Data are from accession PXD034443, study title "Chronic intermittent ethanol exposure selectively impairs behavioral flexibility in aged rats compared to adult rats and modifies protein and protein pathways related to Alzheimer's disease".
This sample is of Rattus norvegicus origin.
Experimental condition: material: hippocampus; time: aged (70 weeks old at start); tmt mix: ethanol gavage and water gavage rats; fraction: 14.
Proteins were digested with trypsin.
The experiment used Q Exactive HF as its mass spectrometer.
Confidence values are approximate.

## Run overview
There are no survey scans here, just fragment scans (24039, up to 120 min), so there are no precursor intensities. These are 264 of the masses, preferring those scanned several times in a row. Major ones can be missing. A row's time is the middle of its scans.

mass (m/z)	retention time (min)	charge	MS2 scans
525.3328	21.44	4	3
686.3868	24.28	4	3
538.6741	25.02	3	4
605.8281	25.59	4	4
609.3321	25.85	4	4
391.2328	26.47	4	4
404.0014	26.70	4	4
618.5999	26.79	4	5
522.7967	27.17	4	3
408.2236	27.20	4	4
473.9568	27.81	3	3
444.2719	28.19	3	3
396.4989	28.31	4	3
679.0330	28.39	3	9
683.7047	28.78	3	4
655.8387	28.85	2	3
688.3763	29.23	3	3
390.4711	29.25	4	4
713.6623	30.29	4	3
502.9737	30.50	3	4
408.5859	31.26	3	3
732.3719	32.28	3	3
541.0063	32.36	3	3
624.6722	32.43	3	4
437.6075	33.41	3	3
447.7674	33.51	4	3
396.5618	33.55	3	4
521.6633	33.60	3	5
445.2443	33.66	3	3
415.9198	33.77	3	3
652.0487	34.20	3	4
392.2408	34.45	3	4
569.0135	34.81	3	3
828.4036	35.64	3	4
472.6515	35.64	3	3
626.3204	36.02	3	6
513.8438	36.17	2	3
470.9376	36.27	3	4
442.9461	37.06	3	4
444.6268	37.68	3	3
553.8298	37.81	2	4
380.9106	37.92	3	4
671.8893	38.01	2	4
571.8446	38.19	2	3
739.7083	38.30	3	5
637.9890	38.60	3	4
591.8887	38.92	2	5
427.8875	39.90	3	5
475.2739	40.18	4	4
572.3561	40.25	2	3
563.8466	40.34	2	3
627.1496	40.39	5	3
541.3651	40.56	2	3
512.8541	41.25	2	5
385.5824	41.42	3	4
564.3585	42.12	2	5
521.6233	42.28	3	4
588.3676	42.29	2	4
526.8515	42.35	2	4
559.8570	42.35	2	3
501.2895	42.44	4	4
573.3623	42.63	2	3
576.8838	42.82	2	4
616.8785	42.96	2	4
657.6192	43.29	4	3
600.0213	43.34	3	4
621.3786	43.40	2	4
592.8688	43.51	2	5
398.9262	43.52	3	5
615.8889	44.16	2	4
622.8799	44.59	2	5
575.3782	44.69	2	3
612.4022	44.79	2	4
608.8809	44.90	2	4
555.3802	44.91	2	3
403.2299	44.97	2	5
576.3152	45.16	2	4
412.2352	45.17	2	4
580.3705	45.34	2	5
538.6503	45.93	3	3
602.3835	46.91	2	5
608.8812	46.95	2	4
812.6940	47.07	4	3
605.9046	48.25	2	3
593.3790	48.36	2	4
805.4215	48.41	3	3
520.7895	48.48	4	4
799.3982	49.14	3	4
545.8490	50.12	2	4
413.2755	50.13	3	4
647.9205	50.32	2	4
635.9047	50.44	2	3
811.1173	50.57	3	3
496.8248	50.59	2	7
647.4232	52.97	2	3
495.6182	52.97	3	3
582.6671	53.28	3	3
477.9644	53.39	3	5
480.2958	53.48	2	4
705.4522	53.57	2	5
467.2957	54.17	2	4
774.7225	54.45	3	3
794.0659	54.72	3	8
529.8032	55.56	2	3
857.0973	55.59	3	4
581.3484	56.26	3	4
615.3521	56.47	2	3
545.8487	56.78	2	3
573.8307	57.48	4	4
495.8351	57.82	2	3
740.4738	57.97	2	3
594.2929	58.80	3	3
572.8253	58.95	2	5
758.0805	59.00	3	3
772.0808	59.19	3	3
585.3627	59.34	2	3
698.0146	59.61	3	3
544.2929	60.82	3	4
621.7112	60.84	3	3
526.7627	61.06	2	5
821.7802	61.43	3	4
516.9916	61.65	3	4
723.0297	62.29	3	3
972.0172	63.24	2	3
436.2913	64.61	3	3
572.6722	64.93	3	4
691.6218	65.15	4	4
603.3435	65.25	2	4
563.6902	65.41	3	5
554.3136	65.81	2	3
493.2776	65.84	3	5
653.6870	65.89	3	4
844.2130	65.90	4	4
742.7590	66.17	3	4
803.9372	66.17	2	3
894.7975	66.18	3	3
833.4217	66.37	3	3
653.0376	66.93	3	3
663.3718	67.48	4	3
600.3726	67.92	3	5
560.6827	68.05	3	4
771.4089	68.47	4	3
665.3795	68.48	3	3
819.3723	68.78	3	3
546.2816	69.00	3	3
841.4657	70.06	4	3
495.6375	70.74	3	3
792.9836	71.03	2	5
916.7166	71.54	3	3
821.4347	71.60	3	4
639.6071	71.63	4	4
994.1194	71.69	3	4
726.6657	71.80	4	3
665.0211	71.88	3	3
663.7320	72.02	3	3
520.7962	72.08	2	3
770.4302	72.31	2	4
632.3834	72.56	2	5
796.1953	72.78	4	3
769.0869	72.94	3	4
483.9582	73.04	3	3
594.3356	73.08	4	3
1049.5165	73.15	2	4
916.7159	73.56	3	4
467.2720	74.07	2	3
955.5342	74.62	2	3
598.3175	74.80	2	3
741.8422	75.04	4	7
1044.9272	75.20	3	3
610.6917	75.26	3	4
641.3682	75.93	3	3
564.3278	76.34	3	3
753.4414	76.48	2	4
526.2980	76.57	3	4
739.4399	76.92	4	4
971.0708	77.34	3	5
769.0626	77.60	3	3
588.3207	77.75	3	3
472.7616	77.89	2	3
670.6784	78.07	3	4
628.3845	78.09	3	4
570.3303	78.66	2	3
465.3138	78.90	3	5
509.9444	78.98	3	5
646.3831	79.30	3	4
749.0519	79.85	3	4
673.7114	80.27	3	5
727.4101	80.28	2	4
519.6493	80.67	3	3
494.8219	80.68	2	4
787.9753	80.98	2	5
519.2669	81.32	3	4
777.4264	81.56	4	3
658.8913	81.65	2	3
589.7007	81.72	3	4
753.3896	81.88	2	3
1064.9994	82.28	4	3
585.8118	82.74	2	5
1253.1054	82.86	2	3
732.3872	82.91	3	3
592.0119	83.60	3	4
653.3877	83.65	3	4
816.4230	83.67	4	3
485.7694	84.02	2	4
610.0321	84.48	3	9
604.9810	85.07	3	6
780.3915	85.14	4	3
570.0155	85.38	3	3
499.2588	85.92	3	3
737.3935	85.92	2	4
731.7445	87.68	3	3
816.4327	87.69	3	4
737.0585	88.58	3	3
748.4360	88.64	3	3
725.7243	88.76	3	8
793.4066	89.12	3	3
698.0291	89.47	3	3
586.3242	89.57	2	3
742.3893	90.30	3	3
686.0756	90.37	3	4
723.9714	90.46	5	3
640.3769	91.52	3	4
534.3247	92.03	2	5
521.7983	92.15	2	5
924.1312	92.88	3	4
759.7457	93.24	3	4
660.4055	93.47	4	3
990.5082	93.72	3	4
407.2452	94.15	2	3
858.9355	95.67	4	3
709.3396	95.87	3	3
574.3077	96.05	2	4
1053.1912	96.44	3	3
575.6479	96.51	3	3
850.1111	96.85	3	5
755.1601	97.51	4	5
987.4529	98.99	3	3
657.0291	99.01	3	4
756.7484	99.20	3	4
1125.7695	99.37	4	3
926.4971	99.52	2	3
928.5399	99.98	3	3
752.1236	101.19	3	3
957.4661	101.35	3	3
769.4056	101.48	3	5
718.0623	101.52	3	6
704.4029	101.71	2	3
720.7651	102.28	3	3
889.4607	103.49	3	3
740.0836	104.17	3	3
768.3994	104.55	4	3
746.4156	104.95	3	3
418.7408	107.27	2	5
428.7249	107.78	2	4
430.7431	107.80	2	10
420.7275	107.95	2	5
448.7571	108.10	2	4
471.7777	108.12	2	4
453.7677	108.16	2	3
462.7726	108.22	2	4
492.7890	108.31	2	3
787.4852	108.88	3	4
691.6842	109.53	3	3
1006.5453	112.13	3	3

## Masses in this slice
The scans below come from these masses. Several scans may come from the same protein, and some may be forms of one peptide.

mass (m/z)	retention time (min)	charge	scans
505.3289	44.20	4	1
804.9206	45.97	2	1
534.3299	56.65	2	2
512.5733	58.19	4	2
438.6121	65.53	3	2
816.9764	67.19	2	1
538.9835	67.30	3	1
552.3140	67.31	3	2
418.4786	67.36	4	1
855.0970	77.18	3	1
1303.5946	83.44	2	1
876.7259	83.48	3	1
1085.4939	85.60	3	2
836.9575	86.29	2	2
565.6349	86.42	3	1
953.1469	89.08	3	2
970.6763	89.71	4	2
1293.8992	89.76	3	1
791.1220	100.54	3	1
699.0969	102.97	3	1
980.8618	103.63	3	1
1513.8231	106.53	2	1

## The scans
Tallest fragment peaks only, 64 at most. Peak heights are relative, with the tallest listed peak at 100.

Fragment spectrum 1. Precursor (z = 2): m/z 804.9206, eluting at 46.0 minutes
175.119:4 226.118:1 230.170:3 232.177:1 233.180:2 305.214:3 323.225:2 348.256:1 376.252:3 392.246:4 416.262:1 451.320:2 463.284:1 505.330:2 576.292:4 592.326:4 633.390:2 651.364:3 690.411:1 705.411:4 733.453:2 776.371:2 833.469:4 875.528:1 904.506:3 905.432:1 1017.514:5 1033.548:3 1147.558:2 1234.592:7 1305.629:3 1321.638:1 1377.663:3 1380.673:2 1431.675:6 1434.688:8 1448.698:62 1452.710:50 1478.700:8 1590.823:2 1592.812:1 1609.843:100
Interpretation: [TMTpro]-ASELQAEC[Carbamidomethyl]AGLR, 90%
Protein: Fibrinogen C domain containing 1 (Fibcd1, D4ADA1)
What each peak is: 1017.514 y9; 576.292 y5; 175.119 y1; 833.469 b5; 592.326 b3; 705.411 b4; 376.252 b1; 904.506 b6; 1033.548 b7; 305.214 cleaved tag; 776.371 y7; 348.256 a1; 1321.638 b10; 416.262 y4; 463.284 b2

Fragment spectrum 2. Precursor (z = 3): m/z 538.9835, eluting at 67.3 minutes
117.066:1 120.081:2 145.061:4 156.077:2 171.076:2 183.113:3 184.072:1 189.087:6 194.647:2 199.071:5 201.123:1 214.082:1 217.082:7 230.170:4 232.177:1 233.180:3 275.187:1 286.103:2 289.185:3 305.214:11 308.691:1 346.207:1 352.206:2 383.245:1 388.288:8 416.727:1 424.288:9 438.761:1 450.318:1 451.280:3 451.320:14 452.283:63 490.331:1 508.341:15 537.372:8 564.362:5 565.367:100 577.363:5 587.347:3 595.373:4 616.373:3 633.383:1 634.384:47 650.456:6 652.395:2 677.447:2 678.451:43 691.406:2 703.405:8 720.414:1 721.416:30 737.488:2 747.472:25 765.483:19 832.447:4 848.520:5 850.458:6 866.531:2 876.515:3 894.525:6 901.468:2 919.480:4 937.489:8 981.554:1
Interpretation: [TMTpro]-FLLSESGS[Dehydrated]GK[TMTpro], 85%; alternatively something unlisted, 15%
Protein: a variant or close relative of Hexokinase-1 (Hk1, P05708)
What each peak is: 565.367 b2; 452.283 b1; 634.384 y4; 678.451 b3; 721.416 y5; 747.472 b4-H2O; 765.483 b4; 508.341 y2; 451.320 y1; 305.214 cleaved tag; 424.288 a1; 537.372 a2; 703.405 y5-H2O; 937.489 y7; 217.082 SE internal; 894.525 b5; 189.087 SE-CO internal; 850.458 y6; 650.456 a3; 577.363 y3; 199.071 SE-H2O internal; 832.447 y6-H2O; 919.480 y7-H2O; 145.061 SG internal; 876.515 b5-H2O; 289.185 y3(2+); 183.113 LS-H2O internal; 616.373 y4-H2O; 737.488 a4; 866.531 a5; 352.206 y5-H2O(2+); 120.081 F immonium; 214.082 SGS[Dehydrated] internal; 184.072 GS[Dehydrated]G internal; 981.554 b6; 201.123 LS internal; 117.066 SG-CO internal; 308.691 y4-H2O(2+); 416.727 y6-H2O(2+); 490.331 y2-H2O

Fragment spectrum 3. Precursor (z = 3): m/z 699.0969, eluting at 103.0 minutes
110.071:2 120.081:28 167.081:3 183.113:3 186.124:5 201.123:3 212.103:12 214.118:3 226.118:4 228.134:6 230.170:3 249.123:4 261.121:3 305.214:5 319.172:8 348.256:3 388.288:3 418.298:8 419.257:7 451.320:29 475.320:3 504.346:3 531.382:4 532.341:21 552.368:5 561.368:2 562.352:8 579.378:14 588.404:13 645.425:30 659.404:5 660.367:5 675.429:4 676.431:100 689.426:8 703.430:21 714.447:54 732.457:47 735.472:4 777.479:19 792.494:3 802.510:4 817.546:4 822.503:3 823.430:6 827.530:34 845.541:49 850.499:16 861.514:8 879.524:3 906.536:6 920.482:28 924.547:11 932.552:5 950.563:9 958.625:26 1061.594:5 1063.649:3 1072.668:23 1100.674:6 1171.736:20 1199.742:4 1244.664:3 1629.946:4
Interpretation: [TMTpro]-NIISLLNVFTPQK[TMTpro], 99%
Protein: Mitogen-activated protein kinase 9 (Mapk9, P49186) (or a close relative)
What each peak is: 676.431 y3; 714.447 b4-H2O; 845.541 b5; 732.457 b4; 827.530 b5-H2O; 645.425 b3; 451.320 y1; 120.081 F immonium; 958.625 b6; 1072.668 b7; 532.341 b2; 1171.736 b8; 777.479 y4; 579.378 y2; 924.547 y5; 562.352 y2-NH3; 419.257 b1; 228.134 LN internal; 906.536 y5-H2O; 305.214 cleaved tag; 186.124 NV-CO internal; 659.404 y3-NH3; 817.546 a5; 226.118 PQ internal; 249.123 FT internal; 201.123 IS internal; 183.113 IS-H2O internal; 504.346 a2; 214.118 NV internal; 561.368 y2-H2O

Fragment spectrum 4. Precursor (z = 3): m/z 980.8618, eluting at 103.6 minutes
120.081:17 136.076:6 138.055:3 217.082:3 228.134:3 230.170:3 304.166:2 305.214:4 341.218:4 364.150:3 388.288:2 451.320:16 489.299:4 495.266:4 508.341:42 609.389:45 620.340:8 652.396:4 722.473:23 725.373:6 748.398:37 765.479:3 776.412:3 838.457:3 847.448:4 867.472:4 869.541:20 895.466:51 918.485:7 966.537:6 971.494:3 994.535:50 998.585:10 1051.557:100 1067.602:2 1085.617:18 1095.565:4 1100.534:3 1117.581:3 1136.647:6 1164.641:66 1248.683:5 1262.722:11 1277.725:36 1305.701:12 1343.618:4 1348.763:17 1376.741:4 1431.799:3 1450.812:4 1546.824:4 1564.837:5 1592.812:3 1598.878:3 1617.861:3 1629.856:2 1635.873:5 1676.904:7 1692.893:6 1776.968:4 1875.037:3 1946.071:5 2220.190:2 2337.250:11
Interpretation: [TMTpro]-PSMQFVGLLATDAGYSEFLTGK[TMTpro], 99%
Protein: Zyg-11 family member B, cell cycle regulator (Zyg11b, F1M8P2)
What each peak is: 1051.557 b7; 1164.641 b8; 895.466 b5; 994.535 b6; 609.389 y3; 508.341 y2; 748.398 b4; 1277.725 b9; 722.473 y4; 869.541 y5; 1085.617 y7; 120.081 F immonium; 1348.763 b10; 451.320 y1; 1305.701 y9; 998.585 y6; 620.340 b3; 136.076 Y immonium; 1136.647 a8; 1692.893 b14; 966.537 a6; 1635.873 b13; 1248.683 y8; 1564.837 b12; 867.472 a5; 1376.741 y10; 305.214 cleaved tag; 489.299 b2; 1546.824 b12-H2O; 1617.861 b13-H2O; 217.082 TD internal; 1592.812 y12; 364.150 SEF internal; 1431.799 b11-H2O; 304.166 FVG internal; 1067.602 y7-H2O

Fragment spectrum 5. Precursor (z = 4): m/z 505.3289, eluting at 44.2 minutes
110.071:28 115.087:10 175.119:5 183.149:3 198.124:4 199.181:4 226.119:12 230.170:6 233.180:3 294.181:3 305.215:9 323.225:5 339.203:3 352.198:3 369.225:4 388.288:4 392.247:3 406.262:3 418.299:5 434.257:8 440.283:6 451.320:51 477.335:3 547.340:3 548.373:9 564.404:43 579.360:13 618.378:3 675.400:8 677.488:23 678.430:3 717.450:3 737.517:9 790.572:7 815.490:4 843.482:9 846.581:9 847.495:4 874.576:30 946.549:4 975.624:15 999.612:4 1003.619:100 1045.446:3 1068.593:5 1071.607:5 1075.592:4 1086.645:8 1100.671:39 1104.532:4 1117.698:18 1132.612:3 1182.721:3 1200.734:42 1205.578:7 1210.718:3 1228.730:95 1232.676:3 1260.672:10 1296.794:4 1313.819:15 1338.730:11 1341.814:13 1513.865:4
Interpretation: [TMTpro]-K[TMTpro]HEPQILIK[TMTpro], 99%
Protein: Contactin associated protein family member 3 (Cntnap3, D4AA49)
What each peak is: 1003.619 b3; 1228.730 b5; 451.320 y1; 564.404 y2; 1200.734 a5; 1100.671 b4; 874.576 b2; 110.071 H immonium; 677.488 y3; 1313.819 a6; 975.624 a3; 1341.814 b6; 226.119 PQ internal; 846.581 a2; 305.215 cleaved tag; 737.517 b1; 790.572 y4; 198.124 PQ-CO internal; 339.203 PQI internal; 1210.718 b5-H2O

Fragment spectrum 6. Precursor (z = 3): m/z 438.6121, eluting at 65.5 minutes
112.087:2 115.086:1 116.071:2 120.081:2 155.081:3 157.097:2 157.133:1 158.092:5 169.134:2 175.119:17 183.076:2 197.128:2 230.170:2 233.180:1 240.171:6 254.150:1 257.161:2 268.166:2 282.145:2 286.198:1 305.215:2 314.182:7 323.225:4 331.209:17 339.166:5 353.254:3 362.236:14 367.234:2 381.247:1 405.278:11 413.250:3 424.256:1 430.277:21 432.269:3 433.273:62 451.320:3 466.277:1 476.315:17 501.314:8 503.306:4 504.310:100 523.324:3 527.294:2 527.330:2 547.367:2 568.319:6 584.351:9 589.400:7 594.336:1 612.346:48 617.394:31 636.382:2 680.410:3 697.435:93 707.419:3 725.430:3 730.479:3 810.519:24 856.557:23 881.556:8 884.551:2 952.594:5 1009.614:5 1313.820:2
Interpretation: [TMTpro]-GAALIT[Dehydrated]AVGVR, 90%
Protein: Hexokinase-1 (Hk1, P05708)
What each peak is: 504.310 b3; 697.435 y7; 433.273 b2; 617.394 b4; 810.519 y8; 856.557 a7; 430.277 y4; 476.315 a3; 331.209 y3; 175.119 y1; 362.236 b1; 405.278 a2; 584.351 y6; 501.314 y5; 881.556 y9; 314.182 y3-NH3; 589.400 a4; 158.092 y1-NH3; 952.594 y10; 155.081 T[Dehydrated]A internal; 413.250 y4-NH3; 730.479 b5; 680.410 y7-NH3; 268.166 IT[Dehydrated]A internal; 169.134 IT[Dehydrated]-CO internal; 305.215 cleaved tag; 257.161 y2-NH3; 367.234 IT[Dehydrated]AV internal; 884.551 b7; 157.097 VG internal; 1313.820 parent; 112.087 R-NH3 immonium; 197.128 IT[Dehydrated] internal; 254.150 T[Dehydrated]AV internal; 381.247 ALIT[Dehydrated] internal

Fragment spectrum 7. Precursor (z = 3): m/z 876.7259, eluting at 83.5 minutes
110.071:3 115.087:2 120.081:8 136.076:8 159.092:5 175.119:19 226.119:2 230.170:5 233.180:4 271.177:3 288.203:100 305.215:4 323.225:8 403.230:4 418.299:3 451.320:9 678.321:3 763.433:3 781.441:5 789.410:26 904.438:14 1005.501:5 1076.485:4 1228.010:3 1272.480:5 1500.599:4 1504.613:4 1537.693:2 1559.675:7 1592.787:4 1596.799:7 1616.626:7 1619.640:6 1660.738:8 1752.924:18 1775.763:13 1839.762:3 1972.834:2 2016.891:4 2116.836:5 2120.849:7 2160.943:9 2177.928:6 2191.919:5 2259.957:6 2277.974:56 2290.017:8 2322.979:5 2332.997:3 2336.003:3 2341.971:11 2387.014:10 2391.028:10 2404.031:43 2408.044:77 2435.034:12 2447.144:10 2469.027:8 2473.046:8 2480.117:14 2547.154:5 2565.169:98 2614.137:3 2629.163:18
Interpretation: [TMTpro]-M[Oxidation]C[Carbamidomethyl]INTEWGAFGDDGSLEDIR and a sodium ion in place of a proton (+21.982 Da), position not fixed by the fragments, 40%; alternatively something unlisted, 60%
Protein: Hexokinase-1 (Hk1, P05708), if the peptide is right
What each peak is: 288.203 y2; 789.410 y7; 175.119 y1; 904.438 y8; 1775.763 b13-CH4SO; 120.081 F immonium; 1660.738 b12-CH4SO; 2322.979 b18-H2O; 159.092 W immonium; 2016.891 y18; 305.215 cleaved tag; 403.230 y3; 1076.485 y10; 271.177 y2-NH3; 1839.762 b13; 1537.693 y14

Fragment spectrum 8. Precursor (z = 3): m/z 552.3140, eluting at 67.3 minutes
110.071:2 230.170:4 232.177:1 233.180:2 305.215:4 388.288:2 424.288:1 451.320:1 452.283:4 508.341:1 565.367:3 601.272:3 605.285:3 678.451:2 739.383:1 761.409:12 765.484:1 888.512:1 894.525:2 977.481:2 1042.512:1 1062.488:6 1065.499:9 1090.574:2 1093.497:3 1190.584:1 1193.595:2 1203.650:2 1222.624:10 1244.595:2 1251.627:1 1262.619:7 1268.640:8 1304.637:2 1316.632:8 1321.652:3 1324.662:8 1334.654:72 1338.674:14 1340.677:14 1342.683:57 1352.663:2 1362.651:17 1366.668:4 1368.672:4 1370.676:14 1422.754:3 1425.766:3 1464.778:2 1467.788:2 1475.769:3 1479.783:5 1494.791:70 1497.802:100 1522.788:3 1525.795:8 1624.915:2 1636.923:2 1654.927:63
Interpretation: not identified

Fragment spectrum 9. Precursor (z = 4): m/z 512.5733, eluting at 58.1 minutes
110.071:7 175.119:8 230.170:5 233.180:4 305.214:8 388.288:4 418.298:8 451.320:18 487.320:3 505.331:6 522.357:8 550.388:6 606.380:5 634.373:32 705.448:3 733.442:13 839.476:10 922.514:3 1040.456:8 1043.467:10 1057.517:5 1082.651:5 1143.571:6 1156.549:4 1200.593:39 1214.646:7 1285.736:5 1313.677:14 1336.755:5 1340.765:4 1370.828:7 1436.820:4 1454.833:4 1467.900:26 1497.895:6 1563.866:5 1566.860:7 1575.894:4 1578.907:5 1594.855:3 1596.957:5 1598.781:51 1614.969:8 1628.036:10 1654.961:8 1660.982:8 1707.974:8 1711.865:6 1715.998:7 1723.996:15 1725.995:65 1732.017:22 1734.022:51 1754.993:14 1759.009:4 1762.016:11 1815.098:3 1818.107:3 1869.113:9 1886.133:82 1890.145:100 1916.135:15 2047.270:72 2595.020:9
Interpretation: no reliable match

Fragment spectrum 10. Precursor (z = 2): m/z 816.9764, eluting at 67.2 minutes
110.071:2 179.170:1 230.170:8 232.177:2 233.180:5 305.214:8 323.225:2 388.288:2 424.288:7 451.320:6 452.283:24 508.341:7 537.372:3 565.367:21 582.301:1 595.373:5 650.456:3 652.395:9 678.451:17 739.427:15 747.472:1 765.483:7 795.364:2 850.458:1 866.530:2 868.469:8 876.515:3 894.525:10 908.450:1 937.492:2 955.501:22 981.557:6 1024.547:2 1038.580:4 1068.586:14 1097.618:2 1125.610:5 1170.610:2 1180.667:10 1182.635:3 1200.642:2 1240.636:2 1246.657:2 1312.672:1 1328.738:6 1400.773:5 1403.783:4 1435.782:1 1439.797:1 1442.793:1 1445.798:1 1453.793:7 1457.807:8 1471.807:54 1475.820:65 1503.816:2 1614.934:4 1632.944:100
Against scan 2, the neutral mass is about 18.01 Da heavier. The peaks in common include scan 2's b1, b2, b3, b4, b5, b6, y1 and y2. Moved by the same mass: scan 2's y3 to 595.373, y4 to 652.395, y5 to 739.427, y6 to 868.469, y7 to 955.501.
Interpretation: [TMTpro]-FLLSESGSGK[TMTpro], 99%
Protein: a variant or close relative of Hexokinase-1 (Hk1, P05708)
What each peak is: 1632.944 parent; 452.283 b1; 955.501 y7; 565.367 b2; 678.451 b3; 739.427 y5; 1068.586 y8; 894.525 b5; 652.395 y4; 305.214 cleaved tag; 868.469 y6; 508.341 y2; 765.483 b4; 424.288 a1; 981.557 b6; 451.320 y1; 1125.610 b8; 595.373 y3; 1038.580 b7; 537.372 a2; 1182.635 b9; 650.456 a3; 876.515 b5-H2O; 866.530 a5; 937.492 y7-H2O; 1097.618 a8; 747.472 b4-H2O; 850.458 y6-H2O

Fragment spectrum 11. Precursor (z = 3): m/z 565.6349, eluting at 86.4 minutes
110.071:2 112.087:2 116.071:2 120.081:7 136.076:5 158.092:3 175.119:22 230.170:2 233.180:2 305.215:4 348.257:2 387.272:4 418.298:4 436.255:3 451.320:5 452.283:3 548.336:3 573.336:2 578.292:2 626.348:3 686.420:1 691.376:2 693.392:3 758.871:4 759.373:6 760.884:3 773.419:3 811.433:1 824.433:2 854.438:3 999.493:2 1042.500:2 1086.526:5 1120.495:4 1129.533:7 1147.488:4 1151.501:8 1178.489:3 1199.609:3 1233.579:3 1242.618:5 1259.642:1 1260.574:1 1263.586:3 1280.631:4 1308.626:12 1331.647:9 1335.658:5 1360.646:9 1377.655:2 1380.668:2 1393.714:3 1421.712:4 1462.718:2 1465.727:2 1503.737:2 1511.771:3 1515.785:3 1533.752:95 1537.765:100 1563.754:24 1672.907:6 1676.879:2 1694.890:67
Interpretation: not identified

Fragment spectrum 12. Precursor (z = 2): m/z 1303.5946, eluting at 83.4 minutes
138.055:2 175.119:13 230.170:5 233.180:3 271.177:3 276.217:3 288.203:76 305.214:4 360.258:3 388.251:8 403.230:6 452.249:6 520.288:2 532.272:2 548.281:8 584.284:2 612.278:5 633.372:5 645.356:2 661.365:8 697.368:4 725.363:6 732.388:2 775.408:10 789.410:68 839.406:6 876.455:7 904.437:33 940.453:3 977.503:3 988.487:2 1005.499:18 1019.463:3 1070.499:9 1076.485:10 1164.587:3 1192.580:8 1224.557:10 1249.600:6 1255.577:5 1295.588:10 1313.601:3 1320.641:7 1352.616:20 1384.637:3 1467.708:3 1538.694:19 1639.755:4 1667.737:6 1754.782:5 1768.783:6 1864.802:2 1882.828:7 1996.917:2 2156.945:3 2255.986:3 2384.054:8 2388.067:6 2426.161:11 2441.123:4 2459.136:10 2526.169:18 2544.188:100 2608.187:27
Interpretation: [TMTpro]-M[Oxidation]C[Carbamidomethyl]INTEWGAFGDDGSLEDIR, 99%
Protein: Hexokinase-1 (Hk1, P05708)
What each peak is: 288.203 y2; 789.410 y7; 904.437 y8; 1005.499 b6-CH4SO; 175.119 y1; 1076.485 y10; 775.408 b4-CH4SO; 548.281 b2-CH4SO; 661.365 b3-CH4SO; 876.455 b5-CH4SO; 452.249 b1; 839.406 b4; 403.230 y3; 725.363 b3; 612.278 b2; 1255.577 b7; 697.368 a3; 305.214 cleaved tag; 940.453 b5; 271.177 y2-NH3; 1019.463 y9; 645.356 y5; 532.272 y4; 1864.802 y17-NH3; 732.388 y6; 584.284 a2

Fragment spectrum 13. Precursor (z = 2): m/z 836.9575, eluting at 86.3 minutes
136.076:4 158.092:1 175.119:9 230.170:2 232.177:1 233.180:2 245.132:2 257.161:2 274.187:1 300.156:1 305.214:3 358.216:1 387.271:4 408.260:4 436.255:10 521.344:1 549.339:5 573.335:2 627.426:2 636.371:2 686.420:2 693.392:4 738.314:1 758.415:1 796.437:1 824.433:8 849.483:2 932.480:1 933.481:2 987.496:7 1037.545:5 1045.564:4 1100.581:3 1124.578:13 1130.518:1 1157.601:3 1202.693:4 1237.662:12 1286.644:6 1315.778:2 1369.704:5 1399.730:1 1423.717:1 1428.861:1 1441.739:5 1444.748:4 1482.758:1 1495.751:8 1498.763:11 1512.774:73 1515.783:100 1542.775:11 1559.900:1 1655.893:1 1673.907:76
Interpretation: [TMTpro]-MISGMYLGEIVR, 99%
Protein: Hexokinase-1 (Hk1, P05708) (or a close relative)
What each peak is: 1124.578 y10; 1237.662 y11; 436.255 b1; 175.119 y1; 824.433 b5; 987.496 b6; 1286.644 b9; 1037.545 y9; 549.339 b2; 387.271 y3; 693.392 b4; 136.076 Y immonium; 408.260 a1; 305.214 cleaved tag; 1100.581 b7; 1157.601 b8; 849.483 y7; 636.371 b3; 257.161 y2-NH3; 686.420 y6; 573.335 y5; 300.156 LGE internal; 1399.730 b10; 521.344 a2; 274.187 y2; 796.437 a5; 158.092 y1-NH3

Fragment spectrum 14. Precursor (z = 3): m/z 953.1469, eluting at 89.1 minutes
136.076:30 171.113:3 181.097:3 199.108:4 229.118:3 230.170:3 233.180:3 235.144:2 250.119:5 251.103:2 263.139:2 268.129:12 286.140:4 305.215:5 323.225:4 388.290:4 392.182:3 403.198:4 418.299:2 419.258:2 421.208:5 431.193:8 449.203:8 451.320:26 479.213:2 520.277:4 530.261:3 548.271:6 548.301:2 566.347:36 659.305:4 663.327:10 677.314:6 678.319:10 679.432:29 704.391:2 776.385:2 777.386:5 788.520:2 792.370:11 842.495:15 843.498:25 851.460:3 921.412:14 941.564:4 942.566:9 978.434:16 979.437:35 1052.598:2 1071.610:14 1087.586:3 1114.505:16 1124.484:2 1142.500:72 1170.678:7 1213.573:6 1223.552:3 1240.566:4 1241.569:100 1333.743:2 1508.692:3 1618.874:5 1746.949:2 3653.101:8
Interpretation: [TMTpro]-NEDEEGYVPTSYVEVYLDK[TMTpro], 99%
Protein: Formin-binding protein 1 (Fnbp1, Q8R511)
What each peak is: 566.347 y2; 136.076 Y immonium; 679.432 y3; 451.320 y1; 978.434 b6; 842.495 y4; 921.412 b5; 268.129 PTS-H2O internal; 792.370 b4; 663.327 b3; 449.203 EGYV internal; 548.271 PTSYV internal; 677.314 PTSYVE internal; 305.215 cleaved tag; 286.140 PTS internal; 1240.566 b8; 941.564 y5; 392.182 YVE internal; 419.258 b1; 548.301 b2; 1052.598 y6-H2O; 479.213 SYVE internal

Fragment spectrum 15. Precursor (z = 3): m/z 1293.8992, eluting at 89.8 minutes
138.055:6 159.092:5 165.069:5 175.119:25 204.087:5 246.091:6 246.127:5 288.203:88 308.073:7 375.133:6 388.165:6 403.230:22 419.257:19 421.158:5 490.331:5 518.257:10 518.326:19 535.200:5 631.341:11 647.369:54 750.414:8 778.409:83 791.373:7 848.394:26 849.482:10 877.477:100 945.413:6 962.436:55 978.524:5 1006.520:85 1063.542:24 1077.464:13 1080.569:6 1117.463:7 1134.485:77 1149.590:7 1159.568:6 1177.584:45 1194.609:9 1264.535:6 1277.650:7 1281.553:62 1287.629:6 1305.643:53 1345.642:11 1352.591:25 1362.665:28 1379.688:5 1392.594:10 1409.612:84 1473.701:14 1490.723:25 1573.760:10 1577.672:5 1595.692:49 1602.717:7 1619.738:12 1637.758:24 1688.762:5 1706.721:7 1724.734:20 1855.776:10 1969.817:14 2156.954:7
Interpretation: [TMTpro]-NVEMVEGNQGQM[Oxidation]C[Carbamidomethyl]INMEWGAFGDNGC[Carbamidomethyl]LDDIR, 99%
Protein: Hexokinase-1 (Hk1, P05708)
What each peak is: 877.477 b5; 288.203 y2; 1006.520 b6; 1409.612 y13; 778.409 b4; 1134.485 y10; 1281.553 y11; 962.436 y8; 647.369 b3; 1305.643 b9; 1595.692 y14; 1177.584 b8; 1362.665 b10; 848.394 y7; 1352.591 y12; 175.119 y1; 1490.723 b11; 1637.758 b12; 1063.542 b7; 403.230 y3; 1724.734 y15; 518.326 b2; 419.257 b1; 1969.817 y17; 1473.701 b11-NH3; 1077.464 y9; 1619.738 b12-H2O; 1345.642 b10-NH3; 631.341 y5; 518.257 y4; 1573.760 b12-CH4SO; 1392.594 y13-NH3; 1855.776 y16; 849.482 a5; 750.414 a4; 1706.721 y15-H2O; 1149.590 a8; 791.373 y6; 308.073 M[Oxidation]C[Carbamidomethyl] internal; 1117.463 y10-NH3; 1277.650 a9; 945.413 y8-NH3; 1159.568 b8-H2O; 375.133 NME internal; 1264.535 y11-NH3; 246.091 NM internal; 1287.629 b9-H2O; 388.165 C[Carbamidomethyl]IN internal; 1577.672 y14-H2O; 159.092 W immonium; 490.331 a2; 535.200 M[Oxidation]C[Carbamidomethyl]IN internal; 421.158 M[Oxidation]C[Carbamidomethyl]I internal; 978.524 a6

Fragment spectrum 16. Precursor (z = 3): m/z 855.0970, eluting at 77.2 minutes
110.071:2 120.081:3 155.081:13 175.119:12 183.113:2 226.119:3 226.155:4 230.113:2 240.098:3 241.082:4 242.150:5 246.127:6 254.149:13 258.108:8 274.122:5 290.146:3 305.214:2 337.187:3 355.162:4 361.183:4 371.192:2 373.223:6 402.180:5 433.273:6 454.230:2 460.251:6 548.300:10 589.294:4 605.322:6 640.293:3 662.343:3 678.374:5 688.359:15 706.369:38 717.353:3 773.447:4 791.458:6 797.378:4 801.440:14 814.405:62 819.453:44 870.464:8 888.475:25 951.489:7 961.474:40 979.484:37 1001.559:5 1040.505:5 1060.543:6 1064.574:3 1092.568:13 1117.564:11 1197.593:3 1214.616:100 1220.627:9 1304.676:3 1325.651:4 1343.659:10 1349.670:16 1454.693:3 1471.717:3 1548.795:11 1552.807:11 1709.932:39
Interpretation: [TMTpro]-QDGTLC[Carbamidomethyl]LQEPGVFPQEVADR, 99%
Protein: Zyg-11 family member B, cell cycle regulator (Zyg11b, F1M8P2)
What each peak is: 1214.616 y11; 814.405 y7; 819.453 b5; 961.474 y8; 706.369 b4; 979.484 b6; 1349.670 b9; 688.359 b4-H2O; 801.440 b5-H2O; 1092.568 b7; 155.081 PG internal; 254.149 PGV internal; 175.119 y1; 1117.564 y10; 548.300 b2; 1343.659 y12; 1220.627 b8; 258.108 QE internal; 951.489 a6; 605.322 b3; 433.273 b1; 246.127 LC[Carbamidomethyl]-CO internal; 791.458 a5; 460.251 y4; 1060.543 y9; 274.122 LC[Carbamidomethyl] internal; 678.374 a4; 402.180 C[Carbamidomethyl]LQ internal; 242.150 LQ internal; 355.162 QEP internal; 589.294 y5; 797.378 y7-NH3; 361.183 y3; 1325.651 y12-H2O; 717.353 y6; 120.081 F immonium; 1471.717 y13; 1064.574 a7; 226.119 PQ internal; 1197.593 y11-NH3; 290.146 y2; 1454.693 y13-NH3; 640.293 PQEVAD internal; 240.098 QE-H2O internal; 454.230 PQEV internal; 371.192 LQE internal; 305.214 cleaved tag; 230.113 QE-CO internal

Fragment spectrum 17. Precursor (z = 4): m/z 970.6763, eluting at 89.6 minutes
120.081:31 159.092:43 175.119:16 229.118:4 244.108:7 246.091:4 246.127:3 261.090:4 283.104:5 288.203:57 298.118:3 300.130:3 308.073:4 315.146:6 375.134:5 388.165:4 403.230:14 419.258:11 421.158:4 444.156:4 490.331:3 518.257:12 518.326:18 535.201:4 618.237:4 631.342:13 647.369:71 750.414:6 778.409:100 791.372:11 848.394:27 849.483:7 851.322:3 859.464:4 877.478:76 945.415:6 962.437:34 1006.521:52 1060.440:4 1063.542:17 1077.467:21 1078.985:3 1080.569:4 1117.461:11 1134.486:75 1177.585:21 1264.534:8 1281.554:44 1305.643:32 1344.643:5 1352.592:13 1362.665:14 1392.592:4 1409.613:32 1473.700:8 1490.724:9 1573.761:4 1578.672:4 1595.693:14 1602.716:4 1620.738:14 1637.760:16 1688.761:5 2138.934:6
Same neutral mass as scan 15, at another charge and at about the same time. Recurring here: that scan's y7, y8, y9, y10, y11, y12, y13 and y14.
Interpretation: [TMTpro]-NVEMVEGNQGQM[Oxidation]C[Carbamidomethyl]INMEWGAFGDNGC[Carbamidomethyl]LDDIR, 85%; alternatively [TMTpro]-NVEMVEGNQGQMC[Carbamidomethyl]INM[Oxidation]EWGAFGDNGC[Carbamidomethyl]LDDIR, 10%
Protein: Hexokinase-1 (Hk1, P05708)
What each peak is for the leading candidate: 778.409 b4; 877.478 b5; 1134.486 y10; 647.369 b3; 288.203 y2; 1006.521 b6; 1281.554 y11; 159.092 W immonium; 962.437 y8; 1409.613 y13; 1305.643 b9; 120.081 F immonium; 848.394 y7; 1077.467 y9; 1177.585 b8; 518.326 b2; 1063.542 b7; 1637.760 b12; 175.119 y1; 1620.738 b12-NH3; 1595.693 y14; 1362.665 b10; 403.230 y3; 1352.592 y12; 631.342 y5; 518.257 y4; 419.258 b1; 791.372 y6; 1117.461 y10-NH3; 1490.724 b11; 1473.700 b11-NH3; 1264.534 y11-NH3; 244.108 WG internal; 849.483 a5; 2138.934 b16-NH3; 315.146 WGA internal; 750.414 a4; 945.415 y8-NH3; 375.134 NME internal; 1344.643 b10-H2O; 308.073 M[Oxidation]C[Carbamidomethyl] internal; 1392.592 y13-NH3; 388.165 C[Carbamidomethyl]IN internal; 246.091 NM internal; 1573.761 b12-CH4SO; 229.118 VE internal; 535.201 M[Oxidation]C[Carbamidomethyl]IN internal; 1578.672 y14-NH3; 1060.440 y9-NH3; 261.090 EM internal; 421.158 M[Oxidation]C[Carbamidomethyl]I internal; 859.464 b5-H2O; 490.331 a2; 300.130 GNQ internal

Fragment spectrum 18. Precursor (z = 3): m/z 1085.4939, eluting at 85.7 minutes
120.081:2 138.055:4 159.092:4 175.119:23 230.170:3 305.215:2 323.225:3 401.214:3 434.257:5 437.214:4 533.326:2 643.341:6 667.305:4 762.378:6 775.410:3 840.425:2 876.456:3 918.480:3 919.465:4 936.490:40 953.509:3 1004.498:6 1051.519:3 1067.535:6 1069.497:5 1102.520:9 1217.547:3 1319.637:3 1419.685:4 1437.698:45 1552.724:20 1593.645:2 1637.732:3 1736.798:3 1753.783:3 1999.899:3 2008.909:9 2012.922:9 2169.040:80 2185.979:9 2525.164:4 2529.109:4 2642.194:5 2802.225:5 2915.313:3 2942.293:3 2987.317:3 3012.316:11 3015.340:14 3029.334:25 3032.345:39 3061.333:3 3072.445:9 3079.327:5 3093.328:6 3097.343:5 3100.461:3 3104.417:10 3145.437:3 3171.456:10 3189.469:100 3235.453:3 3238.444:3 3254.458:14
Relative to scan 12, the neutral mass is about 648.29 Da heavier. The peaks in common include scan 12's y1. Moved by the same mass: scan 12's y2 to 936.490 (y7 here), y3 to 1051.519 (y8 here), y7 to 1437.698 (y12 here), y8 to 1552.724 (y13 here).
Interpretation: [TMTpro]-M[Oxidation]C[Carbamidomethyl]INTEWGAFGDDGSLEDIRTEFDR, 90%
Protein: Hexokinase-1 (Hk1, P05708)
What each peak is: 1437.698 y12; 936.490 y7; 175.119 y1; 1552.724 y13; 3254.458 parent; 2185.979 y19; 1069.497 b6; 159.092 W immonium; 919.465 y7-NH3; 437.214 y3; 667.305 y5; 1419.685 y12-H2O; 918.480 y7-H2O; 1999.899 y18; 1051.519 y8; 1753.783 b13-CH4SO; 775.410 b4-CH4SO; 876.456 b5-CH4SO; 1319.637 b9-CH4SO; 305.215 cleaved tag; 120.081 F immonium

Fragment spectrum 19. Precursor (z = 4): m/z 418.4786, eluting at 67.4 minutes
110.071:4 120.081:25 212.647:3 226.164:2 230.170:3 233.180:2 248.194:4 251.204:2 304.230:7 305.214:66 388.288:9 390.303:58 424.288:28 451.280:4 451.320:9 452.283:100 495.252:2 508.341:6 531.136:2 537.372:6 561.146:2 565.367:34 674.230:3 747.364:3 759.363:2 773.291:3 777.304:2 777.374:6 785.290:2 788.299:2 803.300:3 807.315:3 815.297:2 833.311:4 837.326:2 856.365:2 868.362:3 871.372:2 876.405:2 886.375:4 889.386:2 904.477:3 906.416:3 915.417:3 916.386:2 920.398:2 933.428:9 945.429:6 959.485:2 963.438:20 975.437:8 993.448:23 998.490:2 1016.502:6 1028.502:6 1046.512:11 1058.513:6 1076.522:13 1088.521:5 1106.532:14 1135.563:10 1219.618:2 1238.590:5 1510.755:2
Compared with scan 10, this peptide measures about 37.95 Da heavier. Shared peaks include scan 10's b1, b2, y1 and y2. Moved by the same mass: that scan's b7 to 1076.522, y6 to 906.416, y7 to 993.448, y8 to 1106.532.
Interpretation: [TMTpro]-FLLSESGSGK[TMTpro] and a calcium ion in place of two protons (+37.947 Da), position not fixed by the fragments, 90%
Protein: a variant or close relative of Hexokinase-1 (Hk1, P05708)
What each peak is: 452.283 b1; 305.214 cleaved tag; 565.367 b2; 424.288 a1; 120.081 F immonium; 993.448 y7; 1106.532 y8; 1076.522 b7; 451.320 y1; 975.437 y7-H2O; 508.341 y2; 1058.513 b7-H2O; 537.372 a2; 1088.521 y8-H2O; 906.416 y6; 889.386 y6-NH3; 1219.618 y9; 226.164 y1(2+)

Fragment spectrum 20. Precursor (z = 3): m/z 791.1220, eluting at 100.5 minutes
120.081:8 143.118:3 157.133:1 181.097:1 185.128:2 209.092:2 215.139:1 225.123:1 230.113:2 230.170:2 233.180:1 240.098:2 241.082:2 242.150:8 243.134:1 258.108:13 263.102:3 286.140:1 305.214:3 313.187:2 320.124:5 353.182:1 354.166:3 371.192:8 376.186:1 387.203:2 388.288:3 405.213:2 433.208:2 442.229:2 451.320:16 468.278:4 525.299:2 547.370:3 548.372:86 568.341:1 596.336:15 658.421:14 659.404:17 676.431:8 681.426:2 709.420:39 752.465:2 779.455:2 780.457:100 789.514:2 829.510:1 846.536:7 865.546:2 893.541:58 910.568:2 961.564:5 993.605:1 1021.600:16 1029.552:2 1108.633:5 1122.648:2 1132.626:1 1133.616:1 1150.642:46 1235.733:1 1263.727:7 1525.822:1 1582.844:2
Interpretation: [TMTpro]-YGALALQEIFDGIQPK[TMTpro], 99%
Protein: Exportin-2 (Cse1l, A0ABK0L107)
What each peak is: 780.457 b5; 548.372 y2; 893.541 b6; 1150.642 b8; 709.420 b4; 659.404 y3-NH3; 1021.600 b7; 451.320 y1; 596.336 b3; 658.421 y3-H2O; 258.108 QE internal; 676.431 y3; 242.150 LQ internal; 371.192 LQE internal; 120.081 F immonium; 846.536 y5; 1263.727 b9; 1108.633 y7; 320.124 FDG internal; 961.564 y6; 468.278 b1; 305.214 cleaved tag; 263.102 FD internal; 525.299 b2; 313.187 ALQ internal; 681.426 a4; 752.465 a5; 1582.844 b12; 865.546 a6; 240.098 QE-H2O internal; 789.514 y4; 433.208 IFDG internal; 1122.648 a8; 230.113 QE-CO internal; 442.229 ALQE internal; 185.128 AL internal; 215.139 EI-CO internal; 568.341 a3; 1133.616 b8-NH3; 993.605 a7; 1525.822 b11; 829.510 y5-NH3; 286.140 DGI internal; 225.123 EI-H2O internal; 376.186 IFD internal; 157.133 AL-CO internal; 243.134 EI internal; 353.182 LQE-H2O internal; 1132.626 b8-H2O; 1235.733 a9

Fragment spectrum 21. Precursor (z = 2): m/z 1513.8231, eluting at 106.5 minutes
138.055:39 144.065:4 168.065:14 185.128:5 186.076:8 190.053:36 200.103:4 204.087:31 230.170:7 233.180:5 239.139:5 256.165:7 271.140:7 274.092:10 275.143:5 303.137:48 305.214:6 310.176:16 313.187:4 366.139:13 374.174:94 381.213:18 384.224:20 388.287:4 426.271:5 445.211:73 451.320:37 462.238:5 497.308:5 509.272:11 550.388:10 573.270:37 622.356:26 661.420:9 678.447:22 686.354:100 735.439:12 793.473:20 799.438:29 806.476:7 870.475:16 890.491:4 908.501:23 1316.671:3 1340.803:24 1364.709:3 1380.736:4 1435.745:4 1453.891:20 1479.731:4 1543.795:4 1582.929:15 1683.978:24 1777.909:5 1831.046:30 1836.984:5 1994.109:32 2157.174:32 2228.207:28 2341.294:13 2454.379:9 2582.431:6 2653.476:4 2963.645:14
Interpretation: [Acetyl]-M[Oxidation]IAAQLLAYYFTELK[TMTpro]DDQVK[TMTpro], 99%
Protein: Hexokinase-1 (Hk1, P05708)
What each peak is: 686.354 b6; 374.174 b3; 445.211 b4; 303.137 b2; 573.270 b5; 451.320 y1; 190.053 b1; 1994.109 y11; 2157.174 y12; 1831.046 y10; 799.438 b7; 2228.207 y13; 622.356 b6-CH4SO; 1683.978 y9; 1340.803 y6; 908.501 y5; 678.447 y3; 1453.891 y7; 793.473 y4; 384.224 IAAQ internal; 381.213 b4-CH4SO; 310.176 b3-CH4SO; 870.475 b8; 1582.929 y8; 2341.294 y14; 735.439 b7-CH4SO; 509.272 b5-CH4SO; 550.388 y2; 661.420 y3-NH3; 2454.379 y15; 271.140 AAQ internal; 806.476 b8-CH4SO; 256.165 IAA internal; 305.214 cleaved tag; 2582.431 y16; 239.139 b2-CH4SO; 426.271 AQLL internal; 275.143 a2; 185.128 IA internal; 2653.476 y17; 890.491 y5-H2O; 200.103 AQ internal; 313.187 AQL internal

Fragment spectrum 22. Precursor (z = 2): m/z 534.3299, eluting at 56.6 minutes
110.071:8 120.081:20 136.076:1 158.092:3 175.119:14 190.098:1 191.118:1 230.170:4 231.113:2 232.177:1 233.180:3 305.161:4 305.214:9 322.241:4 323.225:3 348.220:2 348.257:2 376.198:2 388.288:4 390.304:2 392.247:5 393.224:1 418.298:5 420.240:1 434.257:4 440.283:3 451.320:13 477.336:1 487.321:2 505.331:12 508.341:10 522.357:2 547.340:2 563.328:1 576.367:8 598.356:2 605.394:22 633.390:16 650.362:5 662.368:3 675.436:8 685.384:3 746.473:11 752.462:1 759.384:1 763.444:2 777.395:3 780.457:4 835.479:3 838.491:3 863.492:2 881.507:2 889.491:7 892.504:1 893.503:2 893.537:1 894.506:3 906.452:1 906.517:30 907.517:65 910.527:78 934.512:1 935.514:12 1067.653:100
Interpretation: [TMTpro]-ISAVAFR, 99%
Protein: Zyg-11 family member B, cell cycle regulator (Zyg11b, F1M8P2)
What each peak is: 1067.653 parent; 120.081 F immonium; 175.119 y1; 505.331 b2; 746.473 b5; 305.214 cleaved tag; 675.436 b4; 576.367 b3; 650.362 y6; 418.298 b1; 305.161 y2-NH3; 158.092 y1-NH3; 376.198 y3-NH3; 390.304 a1; 487.321 b2-H2O; 893.537 b6; 393.224 y3; 563.328 y5; 477.336 a2

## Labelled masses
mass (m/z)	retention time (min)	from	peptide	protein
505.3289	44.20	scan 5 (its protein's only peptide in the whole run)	[TMTpro]-K[TMTpro]HEPQILIK[TMTpro]	Cntnap3 (rests on one peptide)
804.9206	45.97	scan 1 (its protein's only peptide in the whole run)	[TMTpro]-ASELQAEC[Carbamidomethyl]AGLR	Fibcd1 (rests on one peptide)
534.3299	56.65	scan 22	[TMTpro]-ISAVAFR	Zyg11b
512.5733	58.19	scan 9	unknown	-
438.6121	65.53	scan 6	[TMTpro]-GAALIT[Dehydrated]AVGVR	Hk1
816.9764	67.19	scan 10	[TMTpro]-FLLSESGSGK[TMTpro]	a variant or close relative of Hk1
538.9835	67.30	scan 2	[TMTpro]-FLLSESGS[Dehydrated]GK[TMTpro]	a variant or close relative of Hk1
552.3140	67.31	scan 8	unknown	-
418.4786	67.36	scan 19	[TMTpro]-FLLSESGSGK[TMTpro] and a calcium ion in place of two protons (+37.947 Da), position not fixed by the fragments	a variant or close relative of Hk1
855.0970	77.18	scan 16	[TMTpro]-QDGTLC[Carbamidomethyl]LQEPGVFPQEVADR	Zyg11b
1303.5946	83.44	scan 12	[TMTpro]-M[Oxidation]C[Carbamidomethyl]INTEWGAFGDDGSLEDIR	Hk1
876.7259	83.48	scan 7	[TMTpro]-M[Oxidation]C[Carbamidomethyl]INTEWGAFGDDGSLEDIR and a sodium ion in place of a proton (+21.982 Da), position not fixed by the fragments (only a guess)	Hk1, if the peptide is right
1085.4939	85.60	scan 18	[TMTpro]-M[Oxidation]C[Carbamidomethyl]INTEWGAFGDDGSLEDIRTEFDR	Hk1
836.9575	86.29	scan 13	[TMTpro]-MISGMYLGEIVR	Hk1 (or a close relative)
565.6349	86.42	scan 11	unknown	-
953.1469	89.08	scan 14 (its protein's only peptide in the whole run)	[TMTpro]-NEDEEGYVPTSYVEVYLDK[TMTpro]	Fnbp1 (rests on one peptide)
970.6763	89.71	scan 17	[TMTpro]-NVEMVEGNQGQM[Oxidation]C[Carbamidomethyl]INMEWGAFGDNGC[Carbamidomethyl]LDDIR (site uncertain)	Hk1
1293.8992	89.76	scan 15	[TMTpro]-NVEMVEGNQGQM[Oxidation]C[Carbamidomethyl]INMEWGAFGDNGC[Carbamidomethyl]LDDIR	Hk1
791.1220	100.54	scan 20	[TMTpro]-YGALALQEIFDGIQPK[TMTpro]	Cse1l
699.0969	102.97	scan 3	[TMTpro]-NIISLLNVFTPQK[TMTpro]	Mapk9 (or a close relative)
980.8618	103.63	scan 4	[TMTpro]-PSMQFVGLLATDAGYSEFLTGK[TMTpro]	Zyg11b
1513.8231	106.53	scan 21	[Acetyl]-M[Oxidation]IAAQLLAYYFTELK[TMTpro]DDQVK[TMTpro]	Hk1

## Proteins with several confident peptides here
- Scans 2, 6, 10, 12, 13, 15, 17, 18, 19 and 21: 7 peptides of Hexokinase-1 (Hk1, P05708) or of its close relatives. Scan 7 may belong here too.
- Scans 4, 16 and 22: 3 peptides of Zyg-11 family member B, cell cycle regulator (Zyg11b, F1M8P2). These scans cover residues 38-57, 93-99 and 292-313 of its 744 residues.